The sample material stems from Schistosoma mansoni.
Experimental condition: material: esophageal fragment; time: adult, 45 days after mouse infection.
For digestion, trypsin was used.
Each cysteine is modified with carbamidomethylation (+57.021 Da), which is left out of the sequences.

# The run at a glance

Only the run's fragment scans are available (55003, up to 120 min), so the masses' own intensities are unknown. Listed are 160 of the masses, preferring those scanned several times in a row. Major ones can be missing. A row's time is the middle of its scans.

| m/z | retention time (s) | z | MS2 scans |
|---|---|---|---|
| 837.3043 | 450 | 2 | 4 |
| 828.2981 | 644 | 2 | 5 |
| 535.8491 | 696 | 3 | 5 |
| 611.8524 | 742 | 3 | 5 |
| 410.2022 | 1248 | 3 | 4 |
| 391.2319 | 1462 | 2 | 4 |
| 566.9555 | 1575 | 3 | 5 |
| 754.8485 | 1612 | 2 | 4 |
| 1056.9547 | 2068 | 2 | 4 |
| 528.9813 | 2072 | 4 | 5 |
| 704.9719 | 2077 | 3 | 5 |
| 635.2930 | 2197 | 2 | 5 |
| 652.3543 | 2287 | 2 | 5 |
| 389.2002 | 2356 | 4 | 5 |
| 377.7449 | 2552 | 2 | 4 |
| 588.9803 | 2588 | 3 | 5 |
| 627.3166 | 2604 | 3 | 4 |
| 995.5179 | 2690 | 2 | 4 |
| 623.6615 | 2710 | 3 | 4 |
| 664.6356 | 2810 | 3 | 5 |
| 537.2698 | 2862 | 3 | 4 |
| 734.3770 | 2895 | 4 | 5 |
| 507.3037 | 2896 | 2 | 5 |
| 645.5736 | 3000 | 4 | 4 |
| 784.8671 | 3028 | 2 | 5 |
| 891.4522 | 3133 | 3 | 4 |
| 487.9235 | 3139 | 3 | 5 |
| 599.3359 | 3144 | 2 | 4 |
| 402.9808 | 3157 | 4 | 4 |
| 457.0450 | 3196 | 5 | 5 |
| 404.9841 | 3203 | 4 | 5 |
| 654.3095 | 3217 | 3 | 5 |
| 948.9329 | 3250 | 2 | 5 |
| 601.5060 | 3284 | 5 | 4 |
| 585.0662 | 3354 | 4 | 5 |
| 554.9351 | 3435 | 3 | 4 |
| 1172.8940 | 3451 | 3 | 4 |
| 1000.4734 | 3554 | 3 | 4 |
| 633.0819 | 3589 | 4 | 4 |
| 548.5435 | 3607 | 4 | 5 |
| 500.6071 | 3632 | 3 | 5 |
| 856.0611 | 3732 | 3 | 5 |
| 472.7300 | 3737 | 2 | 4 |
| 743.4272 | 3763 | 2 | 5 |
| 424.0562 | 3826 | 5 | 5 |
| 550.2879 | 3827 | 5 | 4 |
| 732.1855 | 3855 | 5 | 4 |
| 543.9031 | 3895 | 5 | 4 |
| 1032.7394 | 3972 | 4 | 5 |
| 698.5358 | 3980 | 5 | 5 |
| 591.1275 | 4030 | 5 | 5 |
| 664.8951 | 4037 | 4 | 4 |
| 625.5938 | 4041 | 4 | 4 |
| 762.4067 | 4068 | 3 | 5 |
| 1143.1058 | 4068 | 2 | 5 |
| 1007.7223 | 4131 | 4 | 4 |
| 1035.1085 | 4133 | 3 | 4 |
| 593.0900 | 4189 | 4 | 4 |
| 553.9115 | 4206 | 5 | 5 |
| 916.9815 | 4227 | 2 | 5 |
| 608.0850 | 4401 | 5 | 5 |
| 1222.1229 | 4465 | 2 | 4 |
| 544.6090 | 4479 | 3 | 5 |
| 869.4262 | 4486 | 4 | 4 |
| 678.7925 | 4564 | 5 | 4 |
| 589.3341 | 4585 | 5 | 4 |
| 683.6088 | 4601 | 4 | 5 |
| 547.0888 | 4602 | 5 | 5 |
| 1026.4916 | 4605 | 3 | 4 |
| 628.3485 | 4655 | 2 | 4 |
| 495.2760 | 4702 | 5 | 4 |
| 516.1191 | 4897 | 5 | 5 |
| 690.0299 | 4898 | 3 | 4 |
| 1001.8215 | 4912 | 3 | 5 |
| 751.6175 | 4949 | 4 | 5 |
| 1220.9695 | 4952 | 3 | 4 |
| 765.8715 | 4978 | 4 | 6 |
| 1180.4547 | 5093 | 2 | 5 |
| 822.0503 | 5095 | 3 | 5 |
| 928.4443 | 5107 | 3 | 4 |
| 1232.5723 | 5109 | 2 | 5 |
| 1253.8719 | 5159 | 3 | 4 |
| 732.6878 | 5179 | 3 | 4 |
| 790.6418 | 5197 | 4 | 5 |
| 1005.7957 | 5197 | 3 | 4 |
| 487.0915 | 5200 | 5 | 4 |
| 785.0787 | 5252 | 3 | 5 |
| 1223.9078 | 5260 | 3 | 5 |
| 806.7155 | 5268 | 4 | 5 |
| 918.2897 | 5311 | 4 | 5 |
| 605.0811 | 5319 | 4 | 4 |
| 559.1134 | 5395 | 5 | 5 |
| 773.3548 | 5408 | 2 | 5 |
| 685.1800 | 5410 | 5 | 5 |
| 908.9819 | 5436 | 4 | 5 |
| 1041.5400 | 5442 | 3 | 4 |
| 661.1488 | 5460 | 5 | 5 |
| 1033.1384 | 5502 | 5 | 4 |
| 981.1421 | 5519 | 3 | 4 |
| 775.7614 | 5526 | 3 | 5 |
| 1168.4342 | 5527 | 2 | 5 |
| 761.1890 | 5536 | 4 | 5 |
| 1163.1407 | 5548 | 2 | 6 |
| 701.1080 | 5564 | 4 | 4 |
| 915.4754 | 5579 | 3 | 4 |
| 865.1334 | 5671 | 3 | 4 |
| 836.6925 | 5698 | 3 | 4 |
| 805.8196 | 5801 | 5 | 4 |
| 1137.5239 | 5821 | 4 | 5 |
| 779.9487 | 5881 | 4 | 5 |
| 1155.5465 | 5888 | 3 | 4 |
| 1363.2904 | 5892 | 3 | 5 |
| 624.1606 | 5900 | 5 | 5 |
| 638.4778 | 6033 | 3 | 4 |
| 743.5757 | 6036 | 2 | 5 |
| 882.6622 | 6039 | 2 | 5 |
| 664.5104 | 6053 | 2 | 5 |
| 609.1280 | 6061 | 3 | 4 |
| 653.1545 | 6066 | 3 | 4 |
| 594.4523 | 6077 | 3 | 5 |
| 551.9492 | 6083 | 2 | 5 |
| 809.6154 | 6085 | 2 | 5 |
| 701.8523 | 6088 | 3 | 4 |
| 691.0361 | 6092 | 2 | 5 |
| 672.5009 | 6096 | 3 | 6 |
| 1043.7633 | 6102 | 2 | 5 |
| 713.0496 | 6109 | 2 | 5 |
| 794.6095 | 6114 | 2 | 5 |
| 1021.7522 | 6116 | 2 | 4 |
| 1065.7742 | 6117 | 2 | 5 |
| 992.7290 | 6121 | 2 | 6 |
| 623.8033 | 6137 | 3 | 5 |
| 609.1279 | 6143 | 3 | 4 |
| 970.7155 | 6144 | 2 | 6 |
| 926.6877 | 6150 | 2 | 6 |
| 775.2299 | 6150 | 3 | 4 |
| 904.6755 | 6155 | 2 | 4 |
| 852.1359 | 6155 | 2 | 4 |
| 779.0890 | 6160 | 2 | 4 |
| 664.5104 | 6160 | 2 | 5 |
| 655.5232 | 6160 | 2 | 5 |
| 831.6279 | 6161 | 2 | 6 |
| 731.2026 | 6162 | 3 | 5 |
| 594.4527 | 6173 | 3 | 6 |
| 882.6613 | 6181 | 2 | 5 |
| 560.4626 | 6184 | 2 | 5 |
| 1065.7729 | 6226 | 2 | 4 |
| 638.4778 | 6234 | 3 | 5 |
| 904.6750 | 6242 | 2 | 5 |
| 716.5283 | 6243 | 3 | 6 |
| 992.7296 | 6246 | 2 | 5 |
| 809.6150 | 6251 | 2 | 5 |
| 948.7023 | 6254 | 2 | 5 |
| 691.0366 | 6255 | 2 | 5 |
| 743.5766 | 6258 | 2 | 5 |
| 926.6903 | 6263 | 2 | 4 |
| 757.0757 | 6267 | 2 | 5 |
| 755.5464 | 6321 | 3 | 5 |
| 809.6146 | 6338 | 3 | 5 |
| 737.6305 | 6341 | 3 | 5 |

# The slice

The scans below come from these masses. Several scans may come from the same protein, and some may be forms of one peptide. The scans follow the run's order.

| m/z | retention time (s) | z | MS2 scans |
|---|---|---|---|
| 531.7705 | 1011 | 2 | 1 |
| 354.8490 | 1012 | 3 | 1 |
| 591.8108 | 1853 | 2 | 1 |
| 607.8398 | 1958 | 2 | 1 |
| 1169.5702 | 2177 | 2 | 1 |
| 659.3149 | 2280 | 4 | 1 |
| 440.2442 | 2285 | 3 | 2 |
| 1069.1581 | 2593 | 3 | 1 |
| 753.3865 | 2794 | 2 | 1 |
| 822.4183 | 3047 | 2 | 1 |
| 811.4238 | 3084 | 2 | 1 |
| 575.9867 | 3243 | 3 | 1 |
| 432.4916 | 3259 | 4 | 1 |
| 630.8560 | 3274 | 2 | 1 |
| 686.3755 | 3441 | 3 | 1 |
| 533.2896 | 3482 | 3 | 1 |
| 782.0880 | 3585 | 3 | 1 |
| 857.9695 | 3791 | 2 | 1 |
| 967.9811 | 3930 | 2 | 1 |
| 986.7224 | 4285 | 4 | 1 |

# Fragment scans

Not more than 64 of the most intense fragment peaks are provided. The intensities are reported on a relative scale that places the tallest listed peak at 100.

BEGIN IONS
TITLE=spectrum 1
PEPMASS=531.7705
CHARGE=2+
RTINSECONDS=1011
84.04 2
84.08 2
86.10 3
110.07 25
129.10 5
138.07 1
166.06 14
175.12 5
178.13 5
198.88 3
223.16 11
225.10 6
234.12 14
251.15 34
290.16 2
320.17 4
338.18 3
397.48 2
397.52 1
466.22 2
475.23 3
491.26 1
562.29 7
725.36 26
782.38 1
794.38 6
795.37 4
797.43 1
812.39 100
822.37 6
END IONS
Potential peptides:
1. LHSYAQSTR	0.99
From: Small ribosomal subunit protein eS1 (G4M051)
Matched peaks: 84.04 = imm Q-NH3, 86.10 = imm L/I, 110.07 = imm H, 175.12 = y1, 223.16 = a2, 225.10 = HS internal, 251.15 = b2, 320.17 = b3-H2O, 338.18 = b3, 466.22 = y8-H2O(2+), 475.23 = y8(2+), 491.26 = y4, 562.29 = y5, 725.36 = y6, 794.38 = y7-H2O, 795.37 = y7-NH3, 812.39 = y7

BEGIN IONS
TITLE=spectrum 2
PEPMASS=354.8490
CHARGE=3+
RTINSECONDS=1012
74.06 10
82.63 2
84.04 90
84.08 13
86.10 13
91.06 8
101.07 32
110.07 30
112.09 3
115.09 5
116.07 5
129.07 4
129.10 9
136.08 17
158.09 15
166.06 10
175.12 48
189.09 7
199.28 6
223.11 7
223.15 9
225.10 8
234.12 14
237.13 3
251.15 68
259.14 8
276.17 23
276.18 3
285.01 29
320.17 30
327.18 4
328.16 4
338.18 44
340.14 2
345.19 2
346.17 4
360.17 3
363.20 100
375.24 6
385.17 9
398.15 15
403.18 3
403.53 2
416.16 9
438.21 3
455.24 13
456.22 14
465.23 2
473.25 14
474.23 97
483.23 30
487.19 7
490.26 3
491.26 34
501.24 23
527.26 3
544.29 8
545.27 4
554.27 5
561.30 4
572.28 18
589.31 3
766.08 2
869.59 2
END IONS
The same neutral mass as scan 1, in a different charge state and at about the same time. The peaks in common include scan 1's b2, b3, y1 and y4.
Potential peptides:
1. LHSYAQSTR	0.99
From: Small ribosomal subunit protein eS1 (G4M051)
Matched peaks: 74.06 = imm T, 84.04 = imm Q-NH3, 86.10 = imm L/I, 101.07 = imm Q, 110.07 = imm H, 112.09 = imm R-NH3, 136.08 = imm Y, 158.09 = y1-NH3, 175.12 = y1, 189.09 = ST internal, 223.15 = a2, 225.10 = HS internal, 237.13 = y4-H2O(2+), 251.15 = b2, 259.14 = y2-NH3, 276.17 = y2, 320.17 = b3-H2O, 338.18 = b3, 345.19 = y3-H2O, 346.17 = y3-NH3, 363.20 = y3, 473.25 = y4-H2O, 474.23 = y4-NH3, 483.23 = b4-H2O, 491.26 = y4, 501.24 = b4, 544.29 = y5-H2O, 545.27 = y5-NH3, 554.27 = b5-H2O, 572.28 = b5

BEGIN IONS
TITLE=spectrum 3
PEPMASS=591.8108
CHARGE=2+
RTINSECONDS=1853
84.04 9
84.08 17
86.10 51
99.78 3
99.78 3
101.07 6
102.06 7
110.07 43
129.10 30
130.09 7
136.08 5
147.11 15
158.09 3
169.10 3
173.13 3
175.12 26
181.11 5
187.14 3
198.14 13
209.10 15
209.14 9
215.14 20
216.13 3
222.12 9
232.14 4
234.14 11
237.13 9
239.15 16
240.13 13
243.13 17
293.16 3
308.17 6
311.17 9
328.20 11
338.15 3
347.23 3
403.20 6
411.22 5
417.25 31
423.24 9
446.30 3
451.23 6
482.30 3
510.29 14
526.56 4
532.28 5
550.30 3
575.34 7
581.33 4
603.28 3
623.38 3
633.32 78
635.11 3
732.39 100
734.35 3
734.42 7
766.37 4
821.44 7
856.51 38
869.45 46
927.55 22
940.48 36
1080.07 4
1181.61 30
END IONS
Potential peptides:
1. LEAHVTDLER	0.99
From: Oxysterol-binding protein (A0A3Q0KGG0)
Matched peaks: 84.04 = imm E-H2O, 86.10 = imm L/I, 102.06 = imm E, 110.07 = imm H, 158.09 = y1-NH3, 175.12 = y1, 181.11 = AH-CO internal, 209.10 = AH internal, 209.14 = HV-CO internal, 215.14 = a2, 237.13 = HV internal, 243.13 = b2, 308.17 = AHV internal, 338.15 = EAH internal, 417.25 = y3, 423.24 = a4, 451.23 = b4, 532.28 = y4, 550.30 = b5, 633.32 = y5, 732.39 = y6, 766.37 = b7, 869.45 = y7, 940.48 = y8
Another precursor seems to contribute: QKAPAIEVISK/2 at m/z 592.36, with 147.11 = y1, 234.14 = y2, 328.20 = b3, 347.23 = y3, 446.30 = y4, 575.34 = y5, 856.51 = y8, 927.55 = y9

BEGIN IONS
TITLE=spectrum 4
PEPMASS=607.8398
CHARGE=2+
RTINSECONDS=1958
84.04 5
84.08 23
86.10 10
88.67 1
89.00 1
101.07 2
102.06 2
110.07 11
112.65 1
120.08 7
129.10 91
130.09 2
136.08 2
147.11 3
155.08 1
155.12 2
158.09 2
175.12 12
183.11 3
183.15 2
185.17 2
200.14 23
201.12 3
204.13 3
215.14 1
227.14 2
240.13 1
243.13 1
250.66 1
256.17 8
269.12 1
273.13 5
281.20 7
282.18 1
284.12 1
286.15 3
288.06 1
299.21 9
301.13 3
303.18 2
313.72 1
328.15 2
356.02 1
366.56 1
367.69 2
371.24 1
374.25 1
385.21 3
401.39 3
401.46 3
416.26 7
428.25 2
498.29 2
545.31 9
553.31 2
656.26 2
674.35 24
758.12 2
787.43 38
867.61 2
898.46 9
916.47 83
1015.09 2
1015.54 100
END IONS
Potential peptides:
1. AKVELEELQR	0.99
From: Oxysterol-binding protein (A0A3Q0KGG0)
Matched peaks: 84.04 = imm E-H2O, 84.08 = imm K-NH3, 86.10 = imm L/I, 101.07 = imm Q, 102.06 = imm E, 158.09 = y1-NH3, 175.12 = y1, 183.11 = b2-NH3, 200.14 = b2, 215.14 = EL-CO internal, 243.13 = EL internal, 281.20 = b3-H2O, 282.18 = b3-NH3, 286.15 = y2-NH3, 299.21 = b3, 303.18 = y2, 416.26 = y3, 428.25 = b4, 545.31 = y4, 674.35 = y5, 787.43 = y6, 898.46 = y7-H2O, 916.47 = y7, 1015.54 = y8

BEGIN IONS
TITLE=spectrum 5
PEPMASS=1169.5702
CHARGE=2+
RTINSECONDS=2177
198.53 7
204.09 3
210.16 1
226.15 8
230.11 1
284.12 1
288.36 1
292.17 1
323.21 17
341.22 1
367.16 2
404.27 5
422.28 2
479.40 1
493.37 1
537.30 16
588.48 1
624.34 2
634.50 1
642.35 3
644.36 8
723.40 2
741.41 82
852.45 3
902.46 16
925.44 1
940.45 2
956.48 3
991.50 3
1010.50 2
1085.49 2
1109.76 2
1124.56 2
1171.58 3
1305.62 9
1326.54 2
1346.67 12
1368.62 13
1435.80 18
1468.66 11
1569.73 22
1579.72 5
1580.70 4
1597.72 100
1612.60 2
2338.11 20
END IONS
Potential peptides:
1. SAAPGETVSRPDHYEPPKVDSV	0.90
From: Small ribosomal subunit protein eS1 (G4M051)
Matched peaks: 226.15 = PK internal, 230.11 = b3, 284.12 = PGE internal, 323.21 = PPK internal, 422.28 = PPKV internal, 537.30 = PPKVD internal, 624.34 = PPKVDS internal, 644.36 = y6, 723.40 = y7-H2O, 741.41 = y7, 852.45 = y8-H2O, 956.48 = b10, 1305.62 = b13, 1569.73 = a15, 1579.72 = b15-H2O, 1580.70 = b15-NH3, 1597.72 = b15

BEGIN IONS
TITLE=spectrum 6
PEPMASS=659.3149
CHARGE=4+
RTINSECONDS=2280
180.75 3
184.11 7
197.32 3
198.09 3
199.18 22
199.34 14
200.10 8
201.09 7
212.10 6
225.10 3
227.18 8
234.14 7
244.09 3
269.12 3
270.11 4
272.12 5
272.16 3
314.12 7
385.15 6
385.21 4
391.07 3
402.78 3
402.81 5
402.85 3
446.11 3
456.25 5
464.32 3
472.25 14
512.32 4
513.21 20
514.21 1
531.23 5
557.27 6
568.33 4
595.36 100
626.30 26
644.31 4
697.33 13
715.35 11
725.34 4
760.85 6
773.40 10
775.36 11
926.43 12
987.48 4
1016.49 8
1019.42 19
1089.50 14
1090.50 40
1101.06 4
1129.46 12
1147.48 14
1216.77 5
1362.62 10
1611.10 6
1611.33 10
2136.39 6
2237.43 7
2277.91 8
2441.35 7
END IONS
Potential peptides:
1. QMAAELAAQSLASSKQDETSDTHSK	0.90
From: Oxysterol-binding protein (A0A3Q0KGG0)
Matched peaks: 234.14 = y2, 272.12 = AAE internal, 272.16 = SLA internal, 314.12 = b3-NH3, 385.15 = b4-NH3, 385.21 = AAEL internal, 472.25 = y4, 513.21 = b5-H2O, 531.23 = b5, 626.30 = b6-H2O, 644.31 = b6, 697.33 = b7-H2O, 715.35 = b7, 760.85 = y14(2+), 775.36 = y7, 1019.42 = y9, 1129.46 = y10-H2O, 1147.48 = y10, 1362.62 = y12

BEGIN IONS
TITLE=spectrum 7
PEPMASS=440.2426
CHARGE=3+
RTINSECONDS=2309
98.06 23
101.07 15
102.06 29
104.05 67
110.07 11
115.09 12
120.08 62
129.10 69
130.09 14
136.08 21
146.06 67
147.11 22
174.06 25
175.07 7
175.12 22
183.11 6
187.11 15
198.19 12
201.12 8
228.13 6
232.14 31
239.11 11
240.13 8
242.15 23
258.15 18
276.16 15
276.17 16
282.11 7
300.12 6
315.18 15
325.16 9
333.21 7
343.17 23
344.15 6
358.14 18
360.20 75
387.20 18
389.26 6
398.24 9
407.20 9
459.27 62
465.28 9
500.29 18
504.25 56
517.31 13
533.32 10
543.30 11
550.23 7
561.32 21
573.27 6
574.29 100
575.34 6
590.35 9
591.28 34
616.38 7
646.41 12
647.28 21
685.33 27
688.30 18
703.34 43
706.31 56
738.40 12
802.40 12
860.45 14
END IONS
Potential peptides:
1. FKLQVEDVQGR	0.99
From: Small ribosomal subunit protein eS1 (G4M051)
Matched peaks: 101.07 = imm Q, 102.06 = imm E, 120.08 = imm F, 175.12 = y1, 232.14 = y2, 276.17 = b2, 343.17 = y3-NH3, 344.15 = VED internal, 360.20 = y3, 389.26 = b3, 459.27 = y4, 500.29 = b4-NH3, 517.31 = b4, 574.29 = y5, 616.38 = b5, 685.33 = y6-H2O, 703.34 = y6, 802.40 = y7, 860.45 = b7

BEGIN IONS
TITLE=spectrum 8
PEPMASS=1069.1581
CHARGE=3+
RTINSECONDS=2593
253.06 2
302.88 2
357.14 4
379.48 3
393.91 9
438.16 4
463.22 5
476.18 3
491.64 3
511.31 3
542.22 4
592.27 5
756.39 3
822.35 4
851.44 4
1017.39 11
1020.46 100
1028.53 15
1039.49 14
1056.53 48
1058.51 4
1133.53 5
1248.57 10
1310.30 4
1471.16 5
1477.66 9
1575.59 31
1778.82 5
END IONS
Potential peptides:
1. QCGSRPGTLVPSGDGQMTQDIPTTEESNSR	0.90
From: Oxysterol-binding protein (A0A3Q0KGG0)
Matched peaks: 357.14 = PSGD internal, 463.22 = y4, 476.18 = MTQD internal, 542.22 = PSGDGQ internal, 592.27 = y5, 822.35 = y7, 1020.46 = y9, 1028.53 = a10, 1039.49 = b10-NH3, 1056.53 = b10, 1133.53 = y10, 1248.57 = y11, 1477.66 = y13

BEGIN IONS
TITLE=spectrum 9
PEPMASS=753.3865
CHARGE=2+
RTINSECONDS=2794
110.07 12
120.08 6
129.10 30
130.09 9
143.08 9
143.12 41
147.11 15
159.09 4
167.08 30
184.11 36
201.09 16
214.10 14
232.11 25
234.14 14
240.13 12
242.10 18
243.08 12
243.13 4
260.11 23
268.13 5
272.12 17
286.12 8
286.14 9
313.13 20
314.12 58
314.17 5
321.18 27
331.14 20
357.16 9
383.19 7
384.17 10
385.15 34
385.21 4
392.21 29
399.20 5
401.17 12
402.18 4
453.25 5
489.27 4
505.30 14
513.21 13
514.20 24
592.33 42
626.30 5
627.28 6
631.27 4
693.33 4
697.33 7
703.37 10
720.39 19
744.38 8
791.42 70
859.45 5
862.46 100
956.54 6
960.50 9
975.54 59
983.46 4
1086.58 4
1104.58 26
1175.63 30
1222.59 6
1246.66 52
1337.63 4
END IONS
Potential peptides:
1. QMAAELAAQSLASSK	0.99
From: Oxysterol-binding protein (A0A3Q0KGG0)
Matched peaks: 129.10 = y1-H2O, 130.09 = y1-NH3, 143.08 = AA internal, 147.11 = y1, 201.09 = AE internal, 232.11 = a2, 234.14 = y2, 242.10 = b2-H2O, 243.08 = b2-NH3, 243.13 = EL internal, 260.11 = b2, 272.12 = AAE internal, 313.13 = b3-H2O, 314.12 = b3-NH3, 314.17 = AEL internal, 321.18 = y3, 331.14 = b3, 384.17 = b4-H2O, 385.15 = b4-NH3, 385.21 = AAEL internal, 392.21 = y4, 402.18 = b4, 505.30 = y5, 513.21 = b5-H2O, 514.20 = b5-NH3, 592.33 = y6, 626.30 = b6-H2O, 627.28 = b6-NH3, 697.33 = b7-H2O, 703.37 = y7-NH3, 720.39 = y7, 744.38 = p-H2O(2+), 791.42 = y8, 862.46 = y9, 975.54 = y10, 983.46 = b10-H2O, 1086.58 = y11-H2O, 1104.58 = y11, 1175.63 = y12, 1246.66 = y13

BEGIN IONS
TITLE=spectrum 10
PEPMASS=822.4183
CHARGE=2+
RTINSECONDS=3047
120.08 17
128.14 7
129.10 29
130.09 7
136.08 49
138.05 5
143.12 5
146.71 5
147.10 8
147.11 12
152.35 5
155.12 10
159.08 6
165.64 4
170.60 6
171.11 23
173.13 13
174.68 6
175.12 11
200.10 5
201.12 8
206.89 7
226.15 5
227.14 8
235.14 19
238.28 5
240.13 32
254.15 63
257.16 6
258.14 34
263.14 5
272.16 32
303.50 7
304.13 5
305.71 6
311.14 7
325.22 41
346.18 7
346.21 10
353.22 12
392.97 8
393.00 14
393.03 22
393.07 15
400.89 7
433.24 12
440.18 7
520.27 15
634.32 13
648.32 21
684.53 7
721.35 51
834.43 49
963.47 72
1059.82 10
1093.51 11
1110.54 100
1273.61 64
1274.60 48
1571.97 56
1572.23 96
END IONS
Potential peptides:
1. IGTVYFEISNSSAQK	0.99
From: Oxysterol-binding protein (A0A3Q0KGG0)
Matched peaks: 120.08 = imm F, 129.10 = y1-H2O, 130.09 = y1-NH3, 136.08 = imm Y, 143.12 = a2, 147.11 = y1, 159.08 = GT internal, 171.11 = b2, 173.13 = TV-CO internal, 200.10 = AQ internal, 201.12 = TV internal, 235.14 = VY-CO internal, 254.15 = b3-H2O, 257.16 = y2-H2O, 258.14 = y2-NH3, 263.14 = VY internal, 272.16 = b3, 311.14 = YF internal, 346.21 = y3, 353.22 = b4-H2O, 433.24 = y4, 440.18 = YFE internal, 520.27 = y5, 634.32 = y6, 721.35 = y7, 834.43 = y8, 963.47 = y9, 1093.51 = y10-NH3, 1110.54 = y10, 1273.61 = y11

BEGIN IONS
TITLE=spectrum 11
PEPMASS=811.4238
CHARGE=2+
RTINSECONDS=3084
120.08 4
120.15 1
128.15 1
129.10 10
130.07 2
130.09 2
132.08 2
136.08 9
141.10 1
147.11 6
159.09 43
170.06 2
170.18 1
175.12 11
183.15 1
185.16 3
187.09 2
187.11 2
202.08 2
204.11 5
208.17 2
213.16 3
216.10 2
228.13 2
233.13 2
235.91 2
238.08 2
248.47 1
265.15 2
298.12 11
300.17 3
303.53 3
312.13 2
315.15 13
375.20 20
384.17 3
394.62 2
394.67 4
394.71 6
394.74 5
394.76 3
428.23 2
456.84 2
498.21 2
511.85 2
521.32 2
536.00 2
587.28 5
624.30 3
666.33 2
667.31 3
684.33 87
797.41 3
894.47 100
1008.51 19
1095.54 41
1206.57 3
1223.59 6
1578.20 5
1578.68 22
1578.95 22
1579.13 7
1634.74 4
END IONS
Potential peptides:
1. VLWQSNPLPPDAER	0.99
From: Oxysterol-binding protein (A0A3Q0KGG0)
Matched peaks: 159.09 = imm W, 175.12 = y1, 185.16 = a2, 202.08 = SN internal, 213.16 = b2, 216.10 = QS internal, 300.17 = LW internal, 315.15 = WQ internal, 375.20 = y3, 428.23 = LWQ internal, 587.28 = y5, 667.31 = y6-NH3, 684.33 = y6, 797.41 = y7, 894.47 = y8, 1008.51 = y9, 1095.54 = y10, 1206.57 = y11-NH3

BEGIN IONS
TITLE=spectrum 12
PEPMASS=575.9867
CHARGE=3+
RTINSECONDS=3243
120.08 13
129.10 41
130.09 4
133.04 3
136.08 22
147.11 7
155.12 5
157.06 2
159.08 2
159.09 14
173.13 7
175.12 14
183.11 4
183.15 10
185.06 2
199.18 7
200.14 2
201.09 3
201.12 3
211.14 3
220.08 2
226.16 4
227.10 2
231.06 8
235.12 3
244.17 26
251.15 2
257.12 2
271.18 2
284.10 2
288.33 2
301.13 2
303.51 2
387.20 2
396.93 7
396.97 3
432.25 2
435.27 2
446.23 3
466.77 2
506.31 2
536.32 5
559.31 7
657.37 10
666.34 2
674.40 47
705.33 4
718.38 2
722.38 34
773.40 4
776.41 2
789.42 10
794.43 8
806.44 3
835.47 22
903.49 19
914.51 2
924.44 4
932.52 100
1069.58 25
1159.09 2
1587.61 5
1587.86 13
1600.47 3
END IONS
Potential peptides:
1. KAASWIHPLGETFIR	0.99
From: Small ribosomal subunit protein eS1 (G4M051)
Matched peaks: 120.08 = imm F, 159.08 = AS internal, 159.09 = imm W, 175.12 = y1, 183.11 = b2-NH3, 183.15 = PL-CO internal, 200.14 = b2, 211.14 = PL internal, 235.12 = HP internal, 251.15 = IH internal, 271.18 = b3, 435.27 = y3, 466.77 = y8(2+), 536.32 = y4, 657.37 = b6, 722.38 = y6, 776.41 = b14(2+), 794.43 = b7, 835.47 = y7, 914.51 = y8-H2O, 932.52 = y8, 1069.58 = y9
Another precursor seems to contribute: FKEIAEAYDVLSDPK/3 at m/z 575.63, with 147.11 = y1, 244.17 = y2, 446.23 = y4, 559.31 = y5, 718.38 = b6, 773.40 = y7, 789.42 = b7

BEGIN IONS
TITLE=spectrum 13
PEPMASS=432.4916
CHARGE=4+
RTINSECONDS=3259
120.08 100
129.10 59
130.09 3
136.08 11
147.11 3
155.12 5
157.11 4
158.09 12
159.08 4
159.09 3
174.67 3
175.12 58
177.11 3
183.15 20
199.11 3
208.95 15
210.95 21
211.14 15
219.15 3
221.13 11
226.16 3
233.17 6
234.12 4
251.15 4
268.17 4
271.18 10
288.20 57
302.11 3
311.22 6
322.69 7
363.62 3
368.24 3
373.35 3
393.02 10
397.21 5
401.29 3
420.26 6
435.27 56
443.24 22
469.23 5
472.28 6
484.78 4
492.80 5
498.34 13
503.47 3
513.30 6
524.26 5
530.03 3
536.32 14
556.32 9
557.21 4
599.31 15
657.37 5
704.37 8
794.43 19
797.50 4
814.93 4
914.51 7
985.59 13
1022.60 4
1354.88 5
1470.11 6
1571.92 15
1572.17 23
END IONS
Potential peptides:
1. KAASWIHPLGETFIR selected as M+1	0.99
From: Small ribosomal subunit protein eS1 (G4M051)
Matched peaks: 120.08 = imm F, 157.11 = y1-H2O, 158.09 = y1-NH3, 159.08 = AS internal, 159.09 = imm W, 175.12 = y1, 183.15 = PL-CO internal, 211.14 = PL internal, 251.15 = IH internal, 268.17 = PLG internal, 271.18 = b3, 288.20 = y2, 397.21 = PLGE internal, 435.27 = y3, 524.26 = SWIH internal, 536.32 = y4, 657.37 = b6, 704.37 = y6-H2O, 794.43 = b7, 914.51 = y8-H2O

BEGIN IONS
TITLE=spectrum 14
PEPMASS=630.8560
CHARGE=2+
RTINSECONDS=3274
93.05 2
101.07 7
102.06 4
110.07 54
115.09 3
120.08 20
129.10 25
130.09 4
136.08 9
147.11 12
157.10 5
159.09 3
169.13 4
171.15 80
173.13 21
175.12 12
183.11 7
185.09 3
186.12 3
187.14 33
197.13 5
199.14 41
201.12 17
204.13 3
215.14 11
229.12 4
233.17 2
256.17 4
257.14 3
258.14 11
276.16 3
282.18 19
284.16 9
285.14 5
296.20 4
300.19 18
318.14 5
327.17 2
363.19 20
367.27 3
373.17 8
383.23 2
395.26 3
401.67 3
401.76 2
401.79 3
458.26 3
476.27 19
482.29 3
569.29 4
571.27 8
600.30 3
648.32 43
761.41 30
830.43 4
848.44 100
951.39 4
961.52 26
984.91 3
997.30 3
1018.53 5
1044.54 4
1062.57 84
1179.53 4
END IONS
Potential peptides:
1. VVTLSLGDLSEK	0.99
From: Small ribosomal subunit protein eS1 (G4M051)
Matched peaks: 102.06 = imm E, 129.10 = y1-H2O, 130.09 = y1-NH3, 147.11 = y1, 171.15 = a2, 173.13 = VT-CO internal, 183.11 = VT-H2O internal, 187.14 = TL-CO internal, 197.13 = TL-H2O internal, 199.14 = b2, 201.12 = VT internal, 215.14 = TL internal, 229.12 = DL internal, 258.14 = y2-H2O, 276.16 = y2, 282.18 = b3-H2O, 300.19 = b3, 363.19 = y3, 373.17 = SLGD internal, 395.26 = b4-H2O, 458.26 = y4-H2O, 476.27 = y4, 482.29 = b5-H2O, 648.32 = y6, 761.41 = y7, 830.43 = y8-H2O, 848.44 = y8, 961.52 = y9, 1062.57 = y10

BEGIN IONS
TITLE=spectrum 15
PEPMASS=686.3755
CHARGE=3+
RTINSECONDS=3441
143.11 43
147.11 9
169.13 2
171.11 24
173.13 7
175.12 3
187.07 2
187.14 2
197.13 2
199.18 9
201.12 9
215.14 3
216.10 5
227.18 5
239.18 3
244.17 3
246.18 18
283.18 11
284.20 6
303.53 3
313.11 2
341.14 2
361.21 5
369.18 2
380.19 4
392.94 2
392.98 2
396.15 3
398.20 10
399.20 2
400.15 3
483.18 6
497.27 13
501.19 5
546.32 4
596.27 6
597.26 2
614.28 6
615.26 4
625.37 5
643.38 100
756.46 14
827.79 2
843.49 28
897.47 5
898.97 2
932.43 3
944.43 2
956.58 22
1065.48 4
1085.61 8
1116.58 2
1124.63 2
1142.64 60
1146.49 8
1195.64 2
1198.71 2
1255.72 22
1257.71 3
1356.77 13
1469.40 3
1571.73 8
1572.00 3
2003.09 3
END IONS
Potential peptides:
1. GILSDNTTLGELSLPGKDVK	0.99
From: Ubiquitin-like domain-containing protein (G4LVL0)
Matched peaks: 147.11 = y1, 171.11 = b2, 173.13 = LS-CO internal, 187.07 = GE internal, 187.14 = TL-CO internal, 197.13 = TL-H2O internal, 199.18 = IL-CO internal, 201.12 = LS internal, 215.14 = TL internal, 216.10 = NT internal, 227.18 = IL internal, 246.18 = y2, 283.18 = PGK internal, 284.20 = b3, 361.21 = y3, 398.20 = PGKD internal, 497.27 = PGKDV internal, 546.32 = y5, 625.37 = y6-H2O, 643.38 = y6, 756.46 = y7, 843.49 = y8, 897.47 = b9-H2O, 956.58 = y9, 1085.61 = y10, 1124.63 = y11-H2O, 1142.64 = y11, 1255.72 = y12, 1356.77 = y13

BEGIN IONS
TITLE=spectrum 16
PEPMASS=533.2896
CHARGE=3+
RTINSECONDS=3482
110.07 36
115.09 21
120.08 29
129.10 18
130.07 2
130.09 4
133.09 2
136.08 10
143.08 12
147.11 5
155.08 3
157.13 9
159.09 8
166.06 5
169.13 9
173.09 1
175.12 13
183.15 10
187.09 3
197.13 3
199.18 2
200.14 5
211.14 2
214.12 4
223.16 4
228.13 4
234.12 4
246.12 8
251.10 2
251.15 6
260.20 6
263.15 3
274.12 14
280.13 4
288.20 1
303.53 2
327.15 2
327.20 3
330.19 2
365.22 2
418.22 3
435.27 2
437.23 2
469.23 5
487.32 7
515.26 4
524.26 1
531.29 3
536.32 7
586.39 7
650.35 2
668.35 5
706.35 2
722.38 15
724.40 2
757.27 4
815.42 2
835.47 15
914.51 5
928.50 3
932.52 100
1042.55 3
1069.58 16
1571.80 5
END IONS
Relative to scan 12, the neutral mass is about 128.09 Da lighter. Recurring here: scan 12's y1, y3, y4, y6, y7, y8 and y9. Shifted by that mass: scan 12's b3 to 143.08 (b2 here).
Potential peptides:
1. AASWIHPLGETFIR	0.99
From: Small ribosomal subunit protein eS1 (G4M051)
Matched peaks: 110.07 = imm H, 115.09 = a2, 120.08 = imm F, 143.08 = b2, 159.09 = imm W, 175.12 = y1, 183.15 = PL-CO internal, 211.14 = PL internal, 223.16 = IH-CO internal, 246.12 = SW-CO internal, 251.15 = IH internal, 274.12 = SW internal, 288.20 = y2, 435.27 = y3, 437.23 = WIH internal, 524.26 = SWIH internal, 536.32 = y4, 722.38 = y6, 835.47 = y7, 914.51 = y8-H2O, 932.52 = y8, 1069.58 = y9
Another precursor seems to contribute: AIPVAVDHSNEDEIKNLFHQIDR/5 at m/z 532.87, with 531.29 = y4, 815.42 = y6, 928.50 = y7, 1042.55 = y8

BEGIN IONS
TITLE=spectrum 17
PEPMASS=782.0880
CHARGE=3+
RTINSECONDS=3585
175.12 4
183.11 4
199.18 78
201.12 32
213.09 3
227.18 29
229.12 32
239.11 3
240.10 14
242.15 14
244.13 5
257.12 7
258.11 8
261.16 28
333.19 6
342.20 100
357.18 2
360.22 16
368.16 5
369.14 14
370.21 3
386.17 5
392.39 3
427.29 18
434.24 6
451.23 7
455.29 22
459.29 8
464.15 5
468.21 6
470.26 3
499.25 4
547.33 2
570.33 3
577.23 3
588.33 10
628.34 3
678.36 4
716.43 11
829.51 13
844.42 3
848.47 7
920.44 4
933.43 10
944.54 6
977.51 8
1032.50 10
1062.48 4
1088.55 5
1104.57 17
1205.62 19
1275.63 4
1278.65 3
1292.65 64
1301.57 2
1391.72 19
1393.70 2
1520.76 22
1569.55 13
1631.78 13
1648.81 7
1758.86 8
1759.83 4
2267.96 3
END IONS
Potential peptides:
1. LIDIIQQEVSTCDLKEVVNK	0.99
From: Small ribosomal subunit protein eS1 (G4M051)
Matched peaks: 199.18 = a2, 201.12 = ID-CO internal, 227.18 = b2, 229.12 = ID internal, 240.10 = QE-H2O internal, 242.15 = IQ internal, 244.13 = y2-NH3, 257.12 = QQ internal, 258.11 = QE internal, 261.16 = y2, 342.20 = b3, 357.18 = QEV internal, 360.22 = y3, 368.16 = QQE-H2O internal, 370.21 = IQQ internal, 386.17 = QQE internal, 427.29 = a4, 455.29 = b4, 459.29 = y4, 464.15 = STCD internal, 470.26 = DIIQ internal, 499.25 = IQQE internal, 570.33 = y5-H2O, 588.33 = y5, 716.43 = y6, 829.51 = y7, 944.54 = y8, 1104.57 = y9, 1205.62 = y10, 1275.63 = y11-NH3, 1292.65 = y11, 1391.72 = y12, 1520.76 = y13, 1631.78 = y14-NH3, 1648.81 = y14, 1758.86 = y15-H2O

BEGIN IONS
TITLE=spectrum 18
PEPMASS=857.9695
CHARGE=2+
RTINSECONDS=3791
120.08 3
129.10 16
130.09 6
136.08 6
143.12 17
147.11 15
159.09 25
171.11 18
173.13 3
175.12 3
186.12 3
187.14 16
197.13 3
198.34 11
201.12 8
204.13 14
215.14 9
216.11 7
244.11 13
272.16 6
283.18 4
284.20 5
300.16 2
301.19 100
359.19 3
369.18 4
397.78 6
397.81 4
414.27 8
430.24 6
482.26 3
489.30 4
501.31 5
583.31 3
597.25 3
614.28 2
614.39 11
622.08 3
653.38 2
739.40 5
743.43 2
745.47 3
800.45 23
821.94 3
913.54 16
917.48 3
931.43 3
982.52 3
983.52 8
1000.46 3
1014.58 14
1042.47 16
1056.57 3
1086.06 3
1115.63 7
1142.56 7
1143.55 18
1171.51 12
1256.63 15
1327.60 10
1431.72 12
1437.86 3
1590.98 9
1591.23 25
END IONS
Against scan 15, this peptide measures about 342.18 Da lighter. Shared peaks include that scan's b2, b3 and y1. Moved by the same mass: scan 15's y7 to 414.27 (y4 here), y8 to 501.31 (y5 here), y9 to 614.39 (y6 here), y10 to 743.43 (y7 here), y11 to 800.45 (y8 here).
Potential peptides:
1. GILSDNTTLGELSLPGK	0.90
From: Ubiquitin-like domain-containing protein (G4LVL0)
Matched peaks: 129.10 = y1-H2O, 130.09 = y1-NH3, 143.12 = a2, 147.11 = y1, 171.11 = b2, 173.13 = LS-CO internal, 186.12 = y2-H2O, 201.12 = LS internal, 204.13 = y2, 283.18 = y3-H2O, 284.20 = b3, 300.16 = LGE internal, 301.19 = y3, 414.27 = y4, 501.31 = y5, 614.39 = y6, 743.43 = y7, 800.45 = y8, 913.54 = y9, 1014.58 = y10, 1115.63 = y11, 1431.72 = y14
Another precursor seems to contribute: TLGWICGSVSYLQTK/2 at m/z 856.94, with 215.14 = b2, 272.16 = b3, 489.30 = y4, 739.40 = y6, 982.52 = y9, 1142.56 = y10

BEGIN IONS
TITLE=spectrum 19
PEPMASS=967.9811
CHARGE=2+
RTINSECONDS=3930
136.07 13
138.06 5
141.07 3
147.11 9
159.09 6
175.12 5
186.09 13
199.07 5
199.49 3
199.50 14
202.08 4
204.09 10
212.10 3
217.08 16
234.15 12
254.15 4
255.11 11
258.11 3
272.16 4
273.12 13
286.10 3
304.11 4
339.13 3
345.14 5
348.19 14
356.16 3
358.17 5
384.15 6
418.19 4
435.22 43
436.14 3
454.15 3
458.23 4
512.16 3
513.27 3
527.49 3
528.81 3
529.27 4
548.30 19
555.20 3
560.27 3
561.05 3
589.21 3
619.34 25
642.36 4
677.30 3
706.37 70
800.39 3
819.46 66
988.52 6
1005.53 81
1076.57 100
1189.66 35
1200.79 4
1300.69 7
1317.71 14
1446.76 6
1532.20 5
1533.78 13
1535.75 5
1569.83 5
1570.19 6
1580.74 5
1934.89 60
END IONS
Potential peptides:
1. ANSESEQLAWLSALSNSK	0.99
From: Oxysterol-binding protein (A0A3Q0KGG0)
Matched peaks: 147.11 = y1, 159.09 = imm W, 186.09 = b2, 199.07 = SE-H2O internal, 202.08 = NS internal, 217.08 = SE internal, 234.15 = y2, 254.15 = LSA-H2O internal, 255.11 = b3-H2O, 258.11 = EQ internal, 272.16 = LSA internal, 273.12 = b3, 286.10 = SES-H2O internal, 304.11 = SES internal, 345.14 = SEQ internal, 348.19 = y3, 384.15 = b4-H2O, 418.19 = y4-NH3, 435.22 = y4, 548.30 = y5, 619.34 = y6, 706.37 = y7, 819.46 = y8, 988.52 = y9-NH3, 1005.53 = y9, 1076.57 = y10, 1189.66 = y11, 1300.69 = y12-NH3, 1317.71 = y12, 1446.76 = y13, 1533.78 = y14

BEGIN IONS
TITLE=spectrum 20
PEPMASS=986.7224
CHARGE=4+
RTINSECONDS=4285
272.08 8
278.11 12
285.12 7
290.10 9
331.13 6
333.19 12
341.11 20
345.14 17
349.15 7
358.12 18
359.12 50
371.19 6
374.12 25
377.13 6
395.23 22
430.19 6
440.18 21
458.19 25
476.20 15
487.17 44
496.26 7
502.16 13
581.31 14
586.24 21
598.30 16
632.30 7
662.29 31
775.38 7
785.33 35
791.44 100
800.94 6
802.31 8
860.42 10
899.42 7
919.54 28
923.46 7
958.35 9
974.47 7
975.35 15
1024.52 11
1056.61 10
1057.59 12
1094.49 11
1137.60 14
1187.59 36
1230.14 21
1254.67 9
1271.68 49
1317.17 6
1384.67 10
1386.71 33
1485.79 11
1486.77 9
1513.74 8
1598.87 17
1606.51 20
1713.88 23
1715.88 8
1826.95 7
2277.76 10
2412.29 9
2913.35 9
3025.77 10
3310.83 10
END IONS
Potential peptides:
1. SDSSVSEQYNSQSSPSVSNFLDIVDSQHKPLWFTK	0.90
From: Oxysterol-binding protein (A0A3Q0KGG0)
Matched peaks: 272.08 = b3-H2O, 278.11 = YN internal, 290.10 = b3, 331.13 = DSQ internal, 345.14 = SEQ internal, 349.15 = SNF internal, 359.12 = b4-H2O, 371.19 = SPSV internal, 377.13 = b4, 395.23 = y3, 430.19 = VDSQ internal, 458.19 = b5-H2O, 476.20 = b5, 581.31 = y4, 632.30 = PSVSNF internal, 791.44 = y6, 802.31 = b8-H2O, 919.54 = y7, 1056.61 = y8, 1137.60 = y19(2+), 1254.67 = y10-NH3, 1271.68 = y10, 1386.71 = y11, 1485.79 = y12, 1598.87 = y13, 1713.88 = y14

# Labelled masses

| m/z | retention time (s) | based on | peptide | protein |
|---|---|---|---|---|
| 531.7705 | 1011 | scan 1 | LHSYAQSTR | Small ribosomal subunit protein eS1 (G4M051) |
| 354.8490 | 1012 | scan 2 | LHSYAQSTR | Small ribosomal subunit protein eS1 (G4M051) |
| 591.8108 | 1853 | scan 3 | LEAHVTDLER | Oxysterol-binding protein (A0A3Q0KGG0) |
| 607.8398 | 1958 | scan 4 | AKVELEELQR | Oxysterol-binding protein (A0A3Q0KGG0) |
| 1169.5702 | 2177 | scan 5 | SAAPGETVSRPDHYEPPKVDSV | Small ribosomal subunit protein eS1 (G4M051) |
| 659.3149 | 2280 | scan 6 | QMAAELAAQSLASSKQDETSDTHSK | Oxysterol-binding protein (A0A3Q0KGG0) |
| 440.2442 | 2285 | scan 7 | FKLQVEDVQGR | Small ribosomal subunit protein eS1 (G4M051) |
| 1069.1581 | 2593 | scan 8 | QCGSRPGTLVPSGDGQMTQDIPTTEESNSR | Oxysterol-binding protein (A0A3Q0KGG0) |
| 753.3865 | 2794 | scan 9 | QMAAELAAQSLASSK | Oxysterol-binding protein (A0A3Q0KGG0) |
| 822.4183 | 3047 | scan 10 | IGTVYFEISNSSAQK | Oxysterol-binding protein (A0A3Q0KGG0) |
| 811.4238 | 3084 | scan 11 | VLWQSNPLPPDAER | Oxysterol-binding protein (A0A3Q0KGG0) |
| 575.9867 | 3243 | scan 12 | KAASWIHPLGETFIR | Small ribosomal subunit protein eS1 (G4M051) |
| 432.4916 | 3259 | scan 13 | KAASWIHPLGETFIR selected as M+1 | Small ribosomal subunit protein eS1 (G4M051) |
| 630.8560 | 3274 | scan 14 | VVTLSLGDLSEK | Small ribosomal subunit protein eS1 (G4M051) |
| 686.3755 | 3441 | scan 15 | GILSDNTTLGELSLPGKDVK | Ubiquitin-like domain-containing protein (G4LVL0) |
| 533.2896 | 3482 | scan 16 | AASWIHPLGETFIR | Small ribosomal subunit protein eS1 (G4M051) |
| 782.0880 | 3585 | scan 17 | LIDIIQQEVSTCDLKEVVNK | Small ribosomal subunit protein eS1 (G4M051) |
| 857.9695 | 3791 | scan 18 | GILSDNTTLGELSLPGK | Ubiquitin-like domain-containing protein (G4LVL0) |
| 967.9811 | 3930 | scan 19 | ANSESEQLAWLSALSNSK | Oxysterol-binding protein (A0A3Q0KGG0) |
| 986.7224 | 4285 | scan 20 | SDSSVSEQYNSQSSPSVSNFLDIVDSQHKPLWFTK | Oxysterol-binding protein (A0A3Q0KGG0) |

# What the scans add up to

- Scans 1, 2, 5, 7, 12, 13, 14, 16 and 17: 7 peptides of Small ribosomal subunit protein eS1 (G4M051). These scans cover residues 66-77, 85-95, 153-161, 169-188, 200-214 and 238-259 of its 259 residues.
- Scans 3, 4, 6, 8, 9, 10, 11, 19 and 20: 9 peptides of Oxysterol-binding protein (A0A3Q0KGG0). These scans cover residues 63-77, 82-99, 146-155, 482-511, 800-813, 856-865 and 870-929 of its 962 residues.
- Scans 15 and 18: 2 peptides of Ubiquitin-like domain-containing protein (G4LVL0). These scans cover residues 77-96 of its 274 residues.